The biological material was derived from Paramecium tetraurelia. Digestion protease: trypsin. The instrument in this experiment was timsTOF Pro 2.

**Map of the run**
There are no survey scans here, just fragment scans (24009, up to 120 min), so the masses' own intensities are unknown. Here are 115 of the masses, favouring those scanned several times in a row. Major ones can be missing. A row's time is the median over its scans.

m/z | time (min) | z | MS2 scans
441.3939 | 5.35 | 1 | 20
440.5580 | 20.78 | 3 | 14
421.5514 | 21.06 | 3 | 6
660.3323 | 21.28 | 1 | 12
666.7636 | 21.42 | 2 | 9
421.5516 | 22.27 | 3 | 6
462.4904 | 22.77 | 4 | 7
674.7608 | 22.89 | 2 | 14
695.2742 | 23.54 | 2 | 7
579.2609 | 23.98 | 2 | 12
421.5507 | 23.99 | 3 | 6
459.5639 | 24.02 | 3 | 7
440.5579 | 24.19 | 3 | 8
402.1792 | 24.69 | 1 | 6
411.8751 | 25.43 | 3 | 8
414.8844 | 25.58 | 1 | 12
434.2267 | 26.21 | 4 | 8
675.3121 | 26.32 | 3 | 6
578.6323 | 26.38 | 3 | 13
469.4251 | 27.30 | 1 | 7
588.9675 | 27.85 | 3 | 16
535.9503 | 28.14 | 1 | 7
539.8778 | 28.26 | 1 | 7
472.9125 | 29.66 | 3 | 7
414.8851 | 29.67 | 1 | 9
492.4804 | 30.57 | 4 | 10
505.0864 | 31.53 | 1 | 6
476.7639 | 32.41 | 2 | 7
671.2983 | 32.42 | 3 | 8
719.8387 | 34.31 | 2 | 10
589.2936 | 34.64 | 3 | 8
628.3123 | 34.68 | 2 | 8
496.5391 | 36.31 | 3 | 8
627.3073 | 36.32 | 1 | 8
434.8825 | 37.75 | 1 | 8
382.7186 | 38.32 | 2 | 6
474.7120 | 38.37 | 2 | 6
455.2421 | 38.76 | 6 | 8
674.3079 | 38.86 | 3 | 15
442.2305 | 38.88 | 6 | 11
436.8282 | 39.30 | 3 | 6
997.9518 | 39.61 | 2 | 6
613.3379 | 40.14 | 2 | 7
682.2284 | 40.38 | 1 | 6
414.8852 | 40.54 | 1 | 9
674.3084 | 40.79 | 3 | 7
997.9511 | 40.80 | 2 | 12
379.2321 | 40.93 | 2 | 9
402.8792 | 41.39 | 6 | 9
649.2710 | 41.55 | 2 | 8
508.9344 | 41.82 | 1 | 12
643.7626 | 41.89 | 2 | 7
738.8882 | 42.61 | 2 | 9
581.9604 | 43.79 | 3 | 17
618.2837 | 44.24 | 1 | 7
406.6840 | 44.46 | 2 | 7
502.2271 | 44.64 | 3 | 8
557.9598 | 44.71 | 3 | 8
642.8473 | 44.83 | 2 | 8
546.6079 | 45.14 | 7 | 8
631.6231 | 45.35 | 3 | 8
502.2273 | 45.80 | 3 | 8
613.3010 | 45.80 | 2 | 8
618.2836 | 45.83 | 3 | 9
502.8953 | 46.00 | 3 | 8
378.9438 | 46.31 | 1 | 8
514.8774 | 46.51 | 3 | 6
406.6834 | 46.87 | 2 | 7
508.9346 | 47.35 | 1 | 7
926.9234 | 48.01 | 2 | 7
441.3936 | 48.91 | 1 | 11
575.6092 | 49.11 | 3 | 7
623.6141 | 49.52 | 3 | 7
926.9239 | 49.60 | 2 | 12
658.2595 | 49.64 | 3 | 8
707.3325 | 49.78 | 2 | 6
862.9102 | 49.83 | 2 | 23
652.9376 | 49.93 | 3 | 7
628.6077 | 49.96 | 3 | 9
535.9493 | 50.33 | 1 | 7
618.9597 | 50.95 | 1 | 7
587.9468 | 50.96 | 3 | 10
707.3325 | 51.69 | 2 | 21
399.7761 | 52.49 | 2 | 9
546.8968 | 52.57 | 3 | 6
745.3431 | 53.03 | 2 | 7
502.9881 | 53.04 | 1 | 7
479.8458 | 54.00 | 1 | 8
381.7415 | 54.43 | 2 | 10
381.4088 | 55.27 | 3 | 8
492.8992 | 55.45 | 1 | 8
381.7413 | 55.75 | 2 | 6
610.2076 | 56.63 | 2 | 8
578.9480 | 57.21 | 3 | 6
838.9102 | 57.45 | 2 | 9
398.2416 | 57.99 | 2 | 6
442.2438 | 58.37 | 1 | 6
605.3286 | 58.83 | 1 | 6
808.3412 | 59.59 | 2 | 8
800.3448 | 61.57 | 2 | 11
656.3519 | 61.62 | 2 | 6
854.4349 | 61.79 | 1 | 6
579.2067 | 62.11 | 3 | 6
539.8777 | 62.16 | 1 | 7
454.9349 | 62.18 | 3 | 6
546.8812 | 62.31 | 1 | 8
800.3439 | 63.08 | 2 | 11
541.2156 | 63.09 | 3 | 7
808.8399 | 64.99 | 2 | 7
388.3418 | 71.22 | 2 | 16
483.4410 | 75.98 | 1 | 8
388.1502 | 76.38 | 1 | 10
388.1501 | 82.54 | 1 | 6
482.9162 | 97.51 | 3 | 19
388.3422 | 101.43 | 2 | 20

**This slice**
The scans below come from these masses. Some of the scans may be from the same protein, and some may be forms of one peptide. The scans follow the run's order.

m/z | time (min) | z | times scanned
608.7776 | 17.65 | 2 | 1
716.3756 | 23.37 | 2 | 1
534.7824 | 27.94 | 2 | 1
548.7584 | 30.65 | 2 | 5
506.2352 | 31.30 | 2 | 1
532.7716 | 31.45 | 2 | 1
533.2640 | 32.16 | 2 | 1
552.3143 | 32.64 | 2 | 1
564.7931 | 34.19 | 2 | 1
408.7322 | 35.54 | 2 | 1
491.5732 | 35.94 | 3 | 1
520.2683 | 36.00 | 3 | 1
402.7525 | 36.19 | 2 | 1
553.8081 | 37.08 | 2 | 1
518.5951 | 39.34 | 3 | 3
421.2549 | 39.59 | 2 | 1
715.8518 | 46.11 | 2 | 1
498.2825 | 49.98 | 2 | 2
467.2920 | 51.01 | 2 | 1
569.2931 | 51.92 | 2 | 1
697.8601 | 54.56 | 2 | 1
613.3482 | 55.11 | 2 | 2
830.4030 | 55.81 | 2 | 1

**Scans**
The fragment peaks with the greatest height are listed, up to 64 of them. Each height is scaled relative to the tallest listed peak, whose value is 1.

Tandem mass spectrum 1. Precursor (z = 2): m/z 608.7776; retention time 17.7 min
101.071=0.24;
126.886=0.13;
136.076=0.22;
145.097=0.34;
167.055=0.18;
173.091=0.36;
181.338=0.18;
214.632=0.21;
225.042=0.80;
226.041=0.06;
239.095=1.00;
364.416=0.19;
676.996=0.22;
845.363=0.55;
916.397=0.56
Hits:
- TAQAYENEYK: 0.90
Peak labels:
101.071	immonium Q
136.076	immonium Y
145.097	a2
173.091	b2
845.363	y6
916.397	y7

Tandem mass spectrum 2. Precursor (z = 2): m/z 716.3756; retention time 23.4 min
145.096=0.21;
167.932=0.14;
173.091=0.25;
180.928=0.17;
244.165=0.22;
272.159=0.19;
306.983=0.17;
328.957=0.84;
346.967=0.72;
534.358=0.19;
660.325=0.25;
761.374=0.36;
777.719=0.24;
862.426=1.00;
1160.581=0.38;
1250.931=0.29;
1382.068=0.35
Hits:
- TAVGLQTTGGGSSAPK: 0.90
Peak labels:
145.096	a2
173.091	b2
244.165	y2
272.159	b3
660.325	y8
761.374	y9
862.426	y10
1160.581	y13

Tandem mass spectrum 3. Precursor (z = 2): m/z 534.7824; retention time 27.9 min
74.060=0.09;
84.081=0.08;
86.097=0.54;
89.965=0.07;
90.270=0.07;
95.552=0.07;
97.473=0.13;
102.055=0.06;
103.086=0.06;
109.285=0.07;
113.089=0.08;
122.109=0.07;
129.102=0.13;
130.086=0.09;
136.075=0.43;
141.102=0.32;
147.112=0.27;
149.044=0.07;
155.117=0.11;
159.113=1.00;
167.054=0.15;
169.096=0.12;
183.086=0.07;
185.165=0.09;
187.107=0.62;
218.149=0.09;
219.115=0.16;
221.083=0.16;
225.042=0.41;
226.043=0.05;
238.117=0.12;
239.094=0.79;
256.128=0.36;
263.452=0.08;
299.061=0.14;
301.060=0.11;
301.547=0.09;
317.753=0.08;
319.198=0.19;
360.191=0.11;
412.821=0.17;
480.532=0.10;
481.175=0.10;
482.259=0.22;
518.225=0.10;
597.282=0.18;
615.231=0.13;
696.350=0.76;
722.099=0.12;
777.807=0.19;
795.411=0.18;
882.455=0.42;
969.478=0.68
Hits:
- VSSVVDYTAK: 0.99
Peak labels:
74.060	immonium T
84.081	immonium K-NH3
129.102	y1-H2O
130.086	y1-NH3
136.075	immonium Y
147.112	y1
159.113	a2
169.096	b2-H2O
187.107	b2
218.149	y2
256.128	b3-H2O
319.198	y3
482.259	y4
597.282	y5
696.350	y6
795.411	y7
882.455	y8
969.478	y9

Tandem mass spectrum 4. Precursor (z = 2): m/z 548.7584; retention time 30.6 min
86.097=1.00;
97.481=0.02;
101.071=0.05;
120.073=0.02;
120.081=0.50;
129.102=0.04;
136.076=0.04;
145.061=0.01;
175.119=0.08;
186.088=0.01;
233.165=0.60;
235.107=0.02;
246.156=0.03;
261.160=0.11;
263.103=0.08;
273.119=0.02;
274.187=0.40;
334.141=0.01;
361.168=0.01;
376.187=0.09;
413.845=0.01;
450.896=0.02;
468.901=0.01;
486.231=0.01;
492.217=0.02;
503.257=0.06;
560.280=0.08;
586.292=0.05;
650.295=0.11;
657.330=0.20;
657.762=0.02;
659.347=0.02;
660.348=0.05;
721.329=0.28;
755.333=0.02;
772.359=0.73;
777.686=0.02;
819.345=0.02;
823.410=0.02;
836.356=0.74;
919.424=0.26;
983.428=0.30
Hits:
- LFDGIESC[+57.0215]R: 0.40
- something unlisted: 0.60
Peak labels:
86.097	immonium L/I
120.081	immonium F
175.119	y1
233.165	a2
235.107	internal FD-CO
261.160	b2
263.103	internal FD
361.168	y6(2+)
376.187	b3
492.217	y8(2+)
657.330	b6-H2O
721.329	y6
836.356	y7
983.428	y8

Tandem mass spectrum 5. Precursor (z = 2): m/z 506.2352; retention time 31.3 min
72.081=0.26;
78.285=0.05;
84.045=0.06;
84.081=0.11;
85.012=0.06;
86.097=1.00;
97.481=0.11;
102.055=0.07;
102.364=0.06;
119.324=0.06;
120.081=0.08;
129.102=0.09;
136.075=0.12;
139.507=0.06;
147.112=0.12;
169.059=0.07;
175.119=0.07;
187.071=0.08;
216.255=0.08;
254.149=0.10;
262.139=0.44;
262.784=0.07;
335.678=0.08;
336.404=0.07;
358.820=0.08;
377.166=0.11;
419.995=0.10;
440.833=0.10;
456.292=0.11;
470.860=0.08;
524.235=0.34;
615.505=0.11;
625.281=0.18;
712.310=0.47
Hits:
- EGLSTFDDK: 0.99
Peak labels:
84.045	immonium E-H2O
84.081	immonium K-NH3
86.097	immonium L/I
102.055	a1
120.081	immonium F
129.102	y1-H2O
147.112	y1
169.059	b2-H2O
187.071	b2
262.139	y2
377.166	y3
524.235	y4
625.281	y5
712.310	y6

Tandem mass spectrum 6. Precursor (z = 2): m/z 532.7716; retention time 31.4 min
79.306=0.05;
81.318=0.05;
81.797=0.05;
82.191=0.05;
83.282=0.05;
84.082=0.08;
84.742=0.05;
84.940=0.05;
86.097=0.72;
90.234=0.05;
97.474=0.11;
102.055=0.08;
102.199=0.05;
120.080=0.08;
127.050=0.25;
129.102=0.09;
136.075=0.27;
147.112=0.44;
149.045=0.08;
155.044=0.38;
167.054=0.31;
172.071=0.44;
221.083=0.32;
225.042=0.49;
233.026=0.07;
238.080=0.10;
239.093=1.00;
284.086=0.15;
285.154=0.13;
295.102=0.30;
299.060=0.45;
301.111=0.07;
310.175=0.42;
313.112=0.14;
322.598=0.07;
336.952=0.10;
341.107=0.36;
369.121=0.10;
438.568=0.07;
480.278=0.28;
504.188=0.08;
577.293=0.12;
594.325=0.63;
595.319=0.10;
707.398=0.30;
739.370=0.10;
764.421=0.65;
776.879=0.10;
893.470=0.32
Hits:
- GNEGINGLYK: 0.99
Peak labels:
84.082	immonium K-NH3
86.097	immonium L/I
102.055	immonium E
129.102	y1-H2O
136.075	immonium Y
147.112	y1
155.044	b2-NH3
172.071	b2
284.086	b3-NH3
285.154	internal GIN
301.111	b3
310.175	y2
341.107	b4-NH3
480.278	y4
577.293	y5-NH3
594.325	y5
707.398	y6
764.421	y7
893.470	y8

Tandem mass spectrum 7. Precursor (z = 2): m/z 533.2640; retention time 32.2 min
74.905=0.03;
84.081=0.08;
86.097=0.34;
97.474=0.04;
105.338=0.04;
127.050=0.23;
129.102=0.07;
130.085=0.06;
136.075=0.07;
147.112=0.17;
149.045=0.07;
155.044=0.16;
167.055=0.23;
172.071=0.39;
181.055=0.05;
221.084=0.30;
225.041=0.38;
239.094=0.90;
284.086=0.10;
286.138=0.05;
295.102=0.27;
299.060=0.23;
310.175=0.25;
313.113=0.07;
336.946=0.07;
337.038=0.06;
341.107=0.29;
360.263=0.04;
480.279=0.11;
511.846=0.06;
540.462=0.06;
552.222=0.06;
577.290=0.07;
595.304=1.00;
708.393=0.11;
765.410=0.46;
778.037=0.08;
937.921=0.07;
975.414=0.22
Against scan 6, this peptide measures about 0.98 Da heavier. The peaks in common include scan 6's b2, y1, y2 and y4. Shifted by that mass: that scan's y5 to 595.304, y6 to 708.393, y7 to 765.410.
Hits:
- GNEGIN[+0.9840]GLYK: 0.99
Peak labels:
84.081	immonium K-NH3
86.097	immonium L/I
129.102	y1-H2O
130.085	y1-NH3
136.075	immonium Y
147.112	y1
155.044	b2-NH3
172.071	b2
284.086	b3-NH3
286.138	internal GIN[+0.9840]
310.175	y2
341.107	b4-NH3
480.279	y4
595.304	y5
708.393	y6
765.410	y7

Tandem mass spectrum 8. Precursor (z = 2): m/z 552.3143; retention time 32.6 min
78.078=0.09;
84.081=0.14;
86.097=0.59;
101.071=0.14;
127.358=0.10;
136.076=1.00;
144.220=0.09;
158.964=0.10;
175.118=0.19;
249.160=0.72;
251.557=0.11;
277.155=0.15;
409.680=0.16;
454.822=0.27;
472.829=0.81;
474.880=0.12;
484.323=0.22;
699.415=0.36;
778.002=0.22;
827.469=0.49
Hits:
- YIQNTPVIR: 0.98
Peak labels:
86.097	immonium L/I
101.071	immonium Q
136.076	immonium Y
175.118	y1
249.160	a2
277.155	b2
484.323	y4
699.415	y6
827.469	y7

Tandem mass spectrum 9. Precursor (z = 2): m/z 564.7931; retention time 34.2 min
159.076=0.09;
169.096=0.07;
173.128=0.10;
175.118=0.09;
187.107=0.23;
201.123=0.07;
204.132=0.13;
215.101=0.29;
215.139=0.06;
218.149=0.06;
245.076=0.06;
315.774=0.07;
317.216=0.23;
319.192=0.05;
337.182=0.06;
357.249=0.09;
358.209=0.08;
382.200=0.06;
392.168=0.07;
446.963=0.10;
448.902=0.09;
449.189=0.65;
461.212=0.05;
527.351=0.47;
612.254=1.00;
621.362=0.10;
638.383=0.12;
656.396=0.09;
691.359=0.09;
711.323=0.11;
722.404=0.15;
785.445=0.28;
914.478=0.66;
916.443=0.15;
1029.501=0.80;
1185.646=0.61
Hits:
- VDEEEPIIGK: 0.99
Peak labels:
187.107	a2
204.132	y2
215.101	b2
245.076	internal DE
317.216	y3
527.351	y5
638.383	y6-H2O
656.396	y6
785.445	y7
914.478	y8
1029.501	y9

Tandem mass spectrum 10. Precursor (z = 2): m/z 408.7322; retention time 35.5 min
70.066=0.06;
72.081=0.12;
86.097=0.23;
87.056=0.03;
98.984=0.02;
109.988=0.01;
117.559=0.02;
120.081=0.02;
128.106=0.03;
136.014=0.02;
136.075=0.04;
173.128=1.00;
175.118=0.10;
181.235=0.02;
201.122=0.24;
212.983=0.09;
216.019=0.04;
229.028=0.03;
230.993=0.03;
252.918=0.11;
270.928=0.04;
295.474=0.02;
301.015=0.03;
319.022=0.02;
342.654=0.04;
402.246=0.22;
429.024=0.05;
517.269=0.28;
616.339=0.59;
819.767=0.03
Hits:
- SLVDNLR: 0.60
- SLVDNIR: 0.30
- something unlisted: 0.10
Peak labels (top candidate):
72.081	immonium V
86.097	immonium L/I
87.056	immonium N
173.128	a2
175.118	y1
201.122	b2
402.246	y3
517.269	y4
616.339	y5

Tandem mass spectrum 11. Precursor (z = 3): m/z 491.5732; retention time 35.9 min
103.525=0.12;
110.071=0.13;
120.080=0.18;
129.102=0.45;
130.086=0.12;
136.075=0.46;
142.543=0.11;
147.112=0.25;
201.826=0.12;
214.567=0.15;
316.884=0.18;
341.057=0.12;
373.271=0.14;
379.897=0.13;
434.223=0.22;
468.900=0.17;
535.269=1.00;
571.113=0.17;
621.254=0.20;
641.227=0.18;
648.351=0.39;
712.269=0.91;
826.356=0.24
Hits:
- DLHDC[+57.0215]AIITSEAK: 0.99
Peak labels:
110.071	immonium H
129.102	y1-H2O
130.086	y1-NH3
147.112	y1
434.223	y4
535.269	y5
641.227	b5
648.351	y6
712.269	b6

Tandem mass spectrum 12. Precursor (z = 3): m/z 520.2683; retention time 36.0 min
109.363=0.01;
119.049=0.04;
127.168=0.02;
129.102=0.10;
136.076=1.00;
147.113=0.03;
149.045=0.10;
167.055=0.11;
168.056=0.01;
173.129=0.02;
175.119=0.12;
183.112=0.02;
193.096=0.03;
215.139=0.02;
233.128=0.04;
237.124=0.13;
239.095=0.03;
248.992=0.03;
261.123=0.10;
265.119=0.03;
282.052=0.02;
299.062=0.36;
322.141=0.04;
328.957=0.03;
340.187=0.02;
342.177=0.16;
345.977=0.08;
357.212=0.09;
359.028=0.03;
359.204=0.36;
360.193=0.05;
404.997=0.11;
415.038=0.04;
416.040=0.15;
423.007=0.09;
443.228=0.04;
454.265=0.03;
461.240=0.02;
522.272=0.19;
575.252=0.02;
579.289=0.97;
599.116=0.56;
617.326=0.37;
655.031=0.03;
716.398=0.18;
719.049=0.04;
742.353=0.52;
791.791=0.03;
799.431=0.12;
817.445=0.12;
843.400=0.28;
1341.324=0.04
Hits:
- KVEPYVTYGYPSR: 0.99
Peak labels:
136.076	immonium Y
175.119	y1
233.128	internal PY-CO
237.124	internal TY-CO
261.123	internal PY
265.119	internal TY
322.141	internal TYG
340.187	b3-NH3
342.177	y3-NH3
357.212	b3
359.204	y3
360.193	internal PYV
454.265	b4
461.240	internal PYVT
522.272	y4
579.289	y5
617.326	b5
716.398	b6
742.353	y6
799.431	b7-H2O
817.445	b7
843.400	y7

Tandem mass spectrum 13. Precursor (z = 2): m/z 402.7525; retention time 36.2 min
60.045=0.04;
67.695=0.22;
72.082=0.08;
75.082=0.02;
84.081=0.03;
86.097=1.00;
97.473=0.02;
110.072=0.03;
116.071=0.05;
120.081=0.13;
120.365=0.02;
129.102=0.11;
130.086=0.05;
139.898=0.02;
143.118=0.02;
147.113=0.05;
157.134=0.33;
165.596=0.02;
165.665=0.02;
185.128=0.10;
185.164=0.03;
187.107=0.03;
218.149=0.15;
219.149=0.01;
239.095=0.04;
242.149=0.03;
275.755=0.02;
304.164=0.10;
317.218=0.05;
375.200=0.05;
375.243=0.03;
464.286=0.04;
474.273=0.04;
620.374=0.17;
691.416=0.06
Hits:
- LAGVFVAK: 0.99
Peak labels:
72.082	immonium V
84.081	immonium K-NH3
86.097	immonium L/I
120.081	immonium F
129.102	y1-H2O
130.086	y1-NH3
147.113	y1
157.134	a2
185.128	b2
218.149	y2
242.149	b3
304.164	internal GVF
317.218	y3
375.200	internal AGVF
464.286	y4
620.374	y6
691.416	y7

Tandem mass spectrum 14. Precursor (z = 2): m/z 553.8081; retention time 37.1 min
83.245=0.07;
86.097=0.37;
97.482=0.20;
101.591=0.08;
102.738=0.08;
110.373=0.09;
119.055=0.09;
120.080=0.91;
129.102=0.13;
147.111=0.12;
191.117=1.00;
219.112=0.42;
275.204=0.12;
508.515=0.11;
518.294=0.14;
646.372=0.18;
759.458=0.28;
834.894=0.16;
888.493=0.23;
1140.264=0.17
Hits:
- AFELEELKK: 0.50
- AFEIEELKK: 0.50
Peak labels (top candidate):
86.097	immonium L/I
120.080	immonium F
129.102	y1-H2O
147.111	y1
191.117	a2
219.112	b2
275.204	y2
518.294	y8(2+)
646.372	y5
759.458	y6
888.493	y7

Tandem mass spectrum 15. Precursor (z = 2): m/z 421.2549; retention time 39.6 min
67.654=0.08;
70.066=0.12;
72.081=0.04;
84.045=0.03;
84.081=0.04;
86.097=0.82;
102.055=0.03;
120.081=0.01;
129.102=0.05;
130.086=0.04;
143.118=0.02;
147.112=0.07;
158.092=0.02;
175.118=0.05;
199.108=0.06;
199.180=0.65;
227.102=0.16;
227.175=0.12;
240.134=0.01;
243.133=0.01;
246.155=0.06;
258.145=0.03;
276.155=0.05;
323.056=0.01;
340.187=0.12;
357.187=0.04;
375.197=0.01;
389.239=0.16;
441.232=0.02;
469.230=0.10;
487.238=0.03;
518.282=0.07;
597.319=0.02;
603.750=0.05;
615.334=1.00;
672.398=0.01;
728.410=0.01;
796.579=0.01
Hits:
- LLPELEK: 0.99
Peak labels:
70.066	immonium P
84.045	immonium E-H2O
84.081	immonium K-NH3
86.097	immonium L/I
102.055	immonium E
129.102	y1-H2O
130.086	y1-NH3
147.112	y1
199.108	internal PE-CO
199.180	a2
227.102	internal PE
227.175	b2
243.133	internal EL
258.145	y2-H2O
276.155	y2
340.187	internal LPE
389.239	y3
469.230	internal PELE
518.282	y4
597.319	y5-H2O
615.334	y5
728.410	y6

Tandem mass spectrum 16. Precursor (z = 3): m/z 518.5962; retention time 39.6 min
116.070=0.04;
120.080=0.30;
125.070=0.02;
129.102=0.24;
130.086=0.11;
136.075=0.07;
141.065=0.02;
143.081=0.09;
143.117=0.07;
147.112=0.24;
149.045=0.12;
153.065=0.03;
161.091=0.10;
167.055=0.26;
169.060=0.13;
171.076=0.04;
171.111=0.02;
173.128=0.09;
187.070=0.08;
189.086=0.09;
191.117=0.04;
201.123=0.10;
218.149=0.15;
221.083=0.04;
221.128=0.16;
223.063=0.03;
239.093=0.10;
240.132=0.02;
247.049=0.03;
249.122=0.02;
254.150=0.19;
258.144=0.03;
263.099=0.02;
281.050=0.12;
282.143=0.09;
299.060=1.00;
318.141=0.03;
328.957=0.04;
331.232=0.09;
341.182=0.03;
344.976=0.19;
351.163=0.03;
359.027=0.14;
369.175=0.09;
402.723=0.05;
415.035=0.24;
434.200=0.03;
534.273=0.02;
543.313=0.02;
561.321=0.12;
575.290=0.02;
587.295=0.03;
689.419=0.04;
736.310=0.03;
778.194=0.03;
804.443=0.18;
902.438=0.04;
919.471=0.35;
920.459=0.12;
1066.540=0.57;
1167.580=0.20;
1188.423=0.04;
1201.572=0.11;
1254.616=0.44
Against scan 5, the neutral mass is about 542.31 Da heavier. Shared peaks include that scan's b2 and y1. Moved by the same mass: scan 5's y2 to 804.443 (y7 here), y3 to 919.471 (y8 here), y4 to 1066.540 (y9 here), y5 to 1167.580 (y10 here), y6 to 1254.616 (y11 here).
Hits:
- EGLSTFDDKTELAK: 0.99
Peak labels:
120.080	immonium F
129.102	y1-H2O
130.086	y1-NH3
143.117	internal GL-CO
147.112	y1
161.091	internal ST-CO
169.060	b2-H2O
171.076	internal ST-H2O
171.111	internal GL
187.070	b2
189.086	internal ST
201.123	y2-NH3
218.149	y2
221.128	internal TF-CO
240.132	internal GLS-H2O
249.122	internal TF
258.144	internal GLS
263.099	internal FD
282.143	b3-H2O
331.232	y3
369.175	b4-H2O
402.723	y7(2+)
543.313	y5-H2O
561.321	y5
575.290	y10-H2O(2+)
689.419	y6
804.443	y7
902.438	y8-NH3
919.471	y8
1066.540	y9
1167.580	y10
1254.616	y11

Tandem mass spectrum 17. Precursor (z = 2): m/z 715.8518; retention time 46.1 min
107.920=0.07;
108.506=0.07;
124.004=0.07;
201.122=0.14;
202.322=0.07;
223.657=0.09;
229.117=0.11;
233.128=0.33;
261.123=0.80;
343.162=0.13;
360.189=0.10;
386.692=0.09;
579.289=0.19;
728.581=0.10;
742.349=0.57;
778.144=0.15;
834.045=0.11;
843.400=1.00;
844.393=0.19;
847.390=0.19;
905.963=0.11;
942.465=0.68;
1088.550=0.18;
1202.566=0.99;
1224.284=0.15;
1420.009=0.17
Relative to scan 12, this peptide measures about 128.09 Da lighter. Recurring here: that scan's y5, y6 and y7. Shifted by that mass: scan 12's b3 to 229.117 (b2 here).
Hits:
- VEPYVTYGYPSR: 0.90
Peak labels:
201.122	a2
229.117	b2
233.128	internal PY-CO
261.123	internal PY
360.189	internal PYV
579.289	y5
742.349	y6
843.400	y7
942.465	y8
1202.566	y10

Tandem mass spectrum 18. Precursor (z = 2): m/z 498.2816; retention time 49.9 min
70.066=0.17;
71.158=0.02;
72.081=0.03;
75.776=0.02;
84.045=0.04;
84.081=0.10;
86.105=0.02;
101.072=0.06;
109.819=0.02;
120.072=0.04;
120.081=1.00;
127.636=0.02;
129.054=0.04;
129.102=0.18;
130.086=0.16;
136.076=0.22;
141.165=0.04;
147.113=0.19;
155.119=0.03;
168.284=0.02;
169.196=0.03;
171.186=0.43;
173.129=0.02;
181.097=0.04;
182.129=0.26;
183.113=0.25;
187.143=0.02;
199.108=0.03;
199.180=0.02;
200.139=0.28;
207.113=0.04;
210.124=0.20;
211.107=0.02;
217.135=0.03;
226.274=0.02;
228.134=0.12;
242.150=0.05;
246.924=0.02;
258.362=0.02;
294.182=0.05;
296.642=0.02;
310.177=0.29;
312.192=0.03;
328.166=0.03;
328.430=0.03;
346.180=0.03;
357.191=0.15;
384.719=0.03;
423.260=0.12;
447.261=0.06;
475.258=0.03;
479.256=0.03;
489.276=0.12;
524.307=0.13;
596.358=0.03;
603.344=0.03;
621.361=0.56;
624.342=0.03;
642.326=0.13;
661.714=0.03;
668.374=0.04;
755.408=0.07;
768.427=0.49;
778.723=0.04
Hits:
- QVFPTLYK: 0.99
Peak labels:
70.066	immonium P
72.081	immonium V
84.045	immonium Q-NH3
84.081	immonium K-NH3
101.072	a1
120.081	immonium F
129.102	y1-H2O
130.086	y1-NH3
136.076	immonium Y
147.113	y1
181.097	internal PT-H2O
199.108	internal PT
200.139	a2
210.124	b2-H2O
211.107	b2-NH3
228.134	b2
294.182	internal PTL-H2O
310.177	y2
312.192	internal PTL
357.191	b3-H2O
384.719	y6(2+)
423.260	y3
475.258	internal PTLY
489.276	p-H2O(2+)
524.307	y4
603.344	y5-H2O
621.361	y5
668.374	b6-H2O
768.427	y6

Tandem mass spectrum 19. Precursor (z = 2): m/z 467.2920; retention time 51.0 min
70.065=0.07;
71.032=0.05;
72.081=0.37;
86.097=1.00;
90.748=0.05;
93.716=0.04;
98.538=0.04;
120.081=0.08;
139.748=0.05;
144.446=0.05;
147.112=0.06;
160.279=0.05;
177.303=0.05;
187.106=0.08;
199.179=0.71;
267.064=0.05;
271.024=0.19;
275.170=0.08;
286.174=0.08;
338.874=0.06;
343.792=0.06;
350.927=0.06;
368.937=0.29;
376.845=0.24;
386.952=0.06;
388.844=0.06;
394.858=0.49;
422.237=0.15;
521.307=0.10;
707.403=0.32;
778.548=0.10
Hits:
- LLSVVFQK: 0.98
Peak labels:
72.081	immonium V
86.097	immonium L/I
120.081	immonium F
147.112	y1
187.106	internal SV
199.179	a2
275.170	y2
286.174	internal SVV
422.237	y3
521.307	y4
707.403	y6

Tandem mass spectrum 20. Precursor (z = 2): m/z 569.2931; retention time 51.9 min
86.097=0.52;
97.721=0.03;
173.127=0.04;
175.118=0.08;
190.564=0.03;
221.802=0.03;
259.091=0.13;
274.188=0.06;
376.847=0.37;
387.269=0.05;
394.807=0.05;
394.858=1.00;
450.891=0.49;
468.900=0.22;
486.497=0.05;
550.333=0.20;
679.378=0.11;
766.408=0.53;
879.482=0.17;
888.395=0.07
Hits:
- EELSEYLVR: 0.99
Peak labels:
86.097	immonium L/I
175.118	y1
259.091	b2
274.188	y2
387.269	y3
550.333	y4
679.378	y5
766.408	y6
879.482	y7

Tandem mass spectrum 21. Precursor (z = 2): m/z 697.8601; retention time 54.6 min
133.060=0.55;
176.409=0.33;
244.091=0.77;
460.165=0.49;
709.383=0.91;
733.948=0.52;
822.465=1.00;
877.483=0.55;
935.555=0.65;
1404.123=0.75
Hits:
- DQDTLIYQGITK: 0.90
Peak labels:
244.091	b2
460.165	b4
709.383	y6
822.465	y7
935.555	y8

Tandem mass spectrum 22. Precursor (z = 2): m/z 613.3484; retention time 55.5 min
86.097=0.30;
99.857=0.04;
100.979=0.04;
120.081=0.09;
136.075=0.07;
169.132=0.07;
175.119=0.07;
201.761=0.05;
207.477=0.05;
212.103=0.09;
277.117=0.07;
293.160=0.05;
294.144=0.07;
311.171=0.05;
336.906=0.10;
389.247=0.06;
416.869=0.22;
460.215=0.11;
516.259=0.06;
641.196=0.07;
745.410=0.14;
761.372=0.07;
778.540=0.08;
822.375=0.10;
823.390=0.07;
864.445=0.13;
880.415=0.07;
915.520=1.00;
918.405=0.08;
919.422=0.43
Hits:
- NPVGLDQLTIR: 0.99
Peak labels:
86.097	immonium L/I
175.119	y1
212.103	b2
293.160	b3-H2O
294.144	b3-NH3
311.171	b3
389.247	y3
745.410	y6
915.520	y8

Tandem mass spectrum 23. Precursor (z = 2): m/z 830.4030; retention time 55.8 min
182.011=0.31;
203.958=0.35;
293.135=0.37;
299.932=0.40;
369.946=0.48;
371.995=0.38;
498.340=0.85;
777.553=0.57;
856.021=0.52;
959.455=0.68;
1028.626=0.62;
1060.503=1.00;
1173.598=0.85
Hits:
- VDNSALTGEC[+57.0215]DPLLR: 0.90
Peak labels:
498.340	y4
959.455	y8
1060.503	y9
1173.598	y10

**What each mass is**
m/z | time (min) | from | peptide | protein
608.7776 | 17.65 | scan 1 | TAQAYENEYK | a variant or close relative of Rpl7-2
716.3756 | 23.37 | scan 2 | TAVGLQTTGGGSSAPK | Uncharacterized protein (A0E9G2)
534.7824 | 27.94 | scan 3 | VSSVVDYTAK | a variant or close relative of 40S ribosomal protein S7 (A0BE05)
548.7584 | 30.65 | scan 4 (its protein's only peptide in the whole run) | LFDGIESC[+57.0215]R (only a guess) | Transmembrane protein (A0BZS2), if the peptide is right (rests on one peptide)
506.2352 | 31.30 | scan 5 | EGLSTFDDK | Jacalin-type lectin domain-containing protein (A0CVL1)
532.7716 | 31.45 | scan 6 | GNEGINGLYK | Uncharacterized protein (A0E9G2)
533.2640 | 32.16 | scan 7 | GNEGIN[+0.9840]GLYK | Uncharacterized protein (A0E9G2)
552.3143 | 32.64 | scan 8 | YIQNTPVIR | DNA-directed RNA polymerase subunit beta (A0CUT2)
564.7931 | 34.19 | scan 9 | VDEEEPIIGK | DNA-directed RNA polymerase subunit beta (A0CUT2)
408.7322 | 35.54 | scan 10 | SLVDNLR (I or L uncertain) | Rpl7-2 (or a close relative)
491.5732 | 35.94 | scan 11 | DLHDC[+57.0215]AIITSEAK | Cation-transporting P-type ATPase N-terminal domain-containing protein (A0C0H0)
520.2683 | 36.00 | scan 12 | KVEPYVTYGYPSR | Rpl7-2 (or a close relative)
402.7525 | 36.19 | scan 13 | LAGVFVAK | rRNA 2'-O-methyltransferase fibrillarin (A0BTH5)
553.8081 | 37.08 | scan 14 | AFELEELKK (I or L uncertain) | 60S ribosomal protein L7a (A0CRF1)
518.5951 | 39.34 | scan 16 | EGLSTFDDKTELAK | Jacalin-type lectin domain-containing protein (A0CVL1)
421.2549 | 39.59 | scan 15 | LLPELEK | 40S ribosomal protein S7 (A0BE05)
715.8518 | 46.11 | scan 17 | VEPYVTYGYPSR | Rpl7-2 (or a close relative)
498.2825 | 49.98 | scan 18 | QVFPTLYK | Uncharacterized protein (A0E9G2)
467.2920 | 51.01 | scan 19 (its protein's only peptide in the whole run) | LLSVVFQK | cystathionine beta-synthase (A0D2L1) (rests on one peptide)
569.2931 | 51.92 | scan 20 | EELSEYLVR | Chromosome undetermined scaffold_134, whole genome shotgun sequence (A0BXI2)
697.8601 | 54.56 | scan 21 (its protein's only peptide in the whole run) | DQDTLIYQGITK | Calcyclin-binding protein (A0D2K3) (rests on one peptide)
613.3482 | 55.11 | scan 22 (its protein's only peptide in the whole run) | NPVGLDQLTIR | Small nuclear ribonucleoprotein Sm D1 (A0DU83) (rests on one peptide)
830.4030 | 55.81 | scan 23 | VDNSALTGEC[+57.0215]DPLLR | Cation-transporting P-type ATPase N-terminal domain-containing protein (A0C0H0)

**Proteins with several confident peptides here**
- Scans 1, 10, 12 and 17: 4 peptides of Large ribosomal subunit protein uL30B (Rpl7-2, A0BD73) or of its close relatives.
- Scans 2, 6, 7 and 18: 3 peptides of Uncharacterized protein (GSPATT00024660001, A0E9G2). These scans cover residues 40-47, 157-166 and 291-306 of its 312 residues.
- Scans 3 and 15: 2 peptides of 40S ribosomal protein S7 (GSPATT00027803001, A0BE05) or of its close relatives.
- Scans 5 and 16: 2 peptides of Jacalin-type lectin domain-containing protein (GSPATT00010996001, A0CVL1). These scans cover residues 15-28 of its 171 residues.
- Scans 8 and 9: 2 peptides of DNA-directed RNA polymerase subunit beta (GSPATT00010750001, A0CUT2). These scans cover residues 260-268 and 892-901 of its 1214 residues.
- Scans 11 and 23: 2 peptides of Cation-transporting P-type ATPase N-terminal domain-containing protein (GSPATT00006140001, A0C0H0). These scans cover residues 272-286 and 473-485 of its 1203 residues.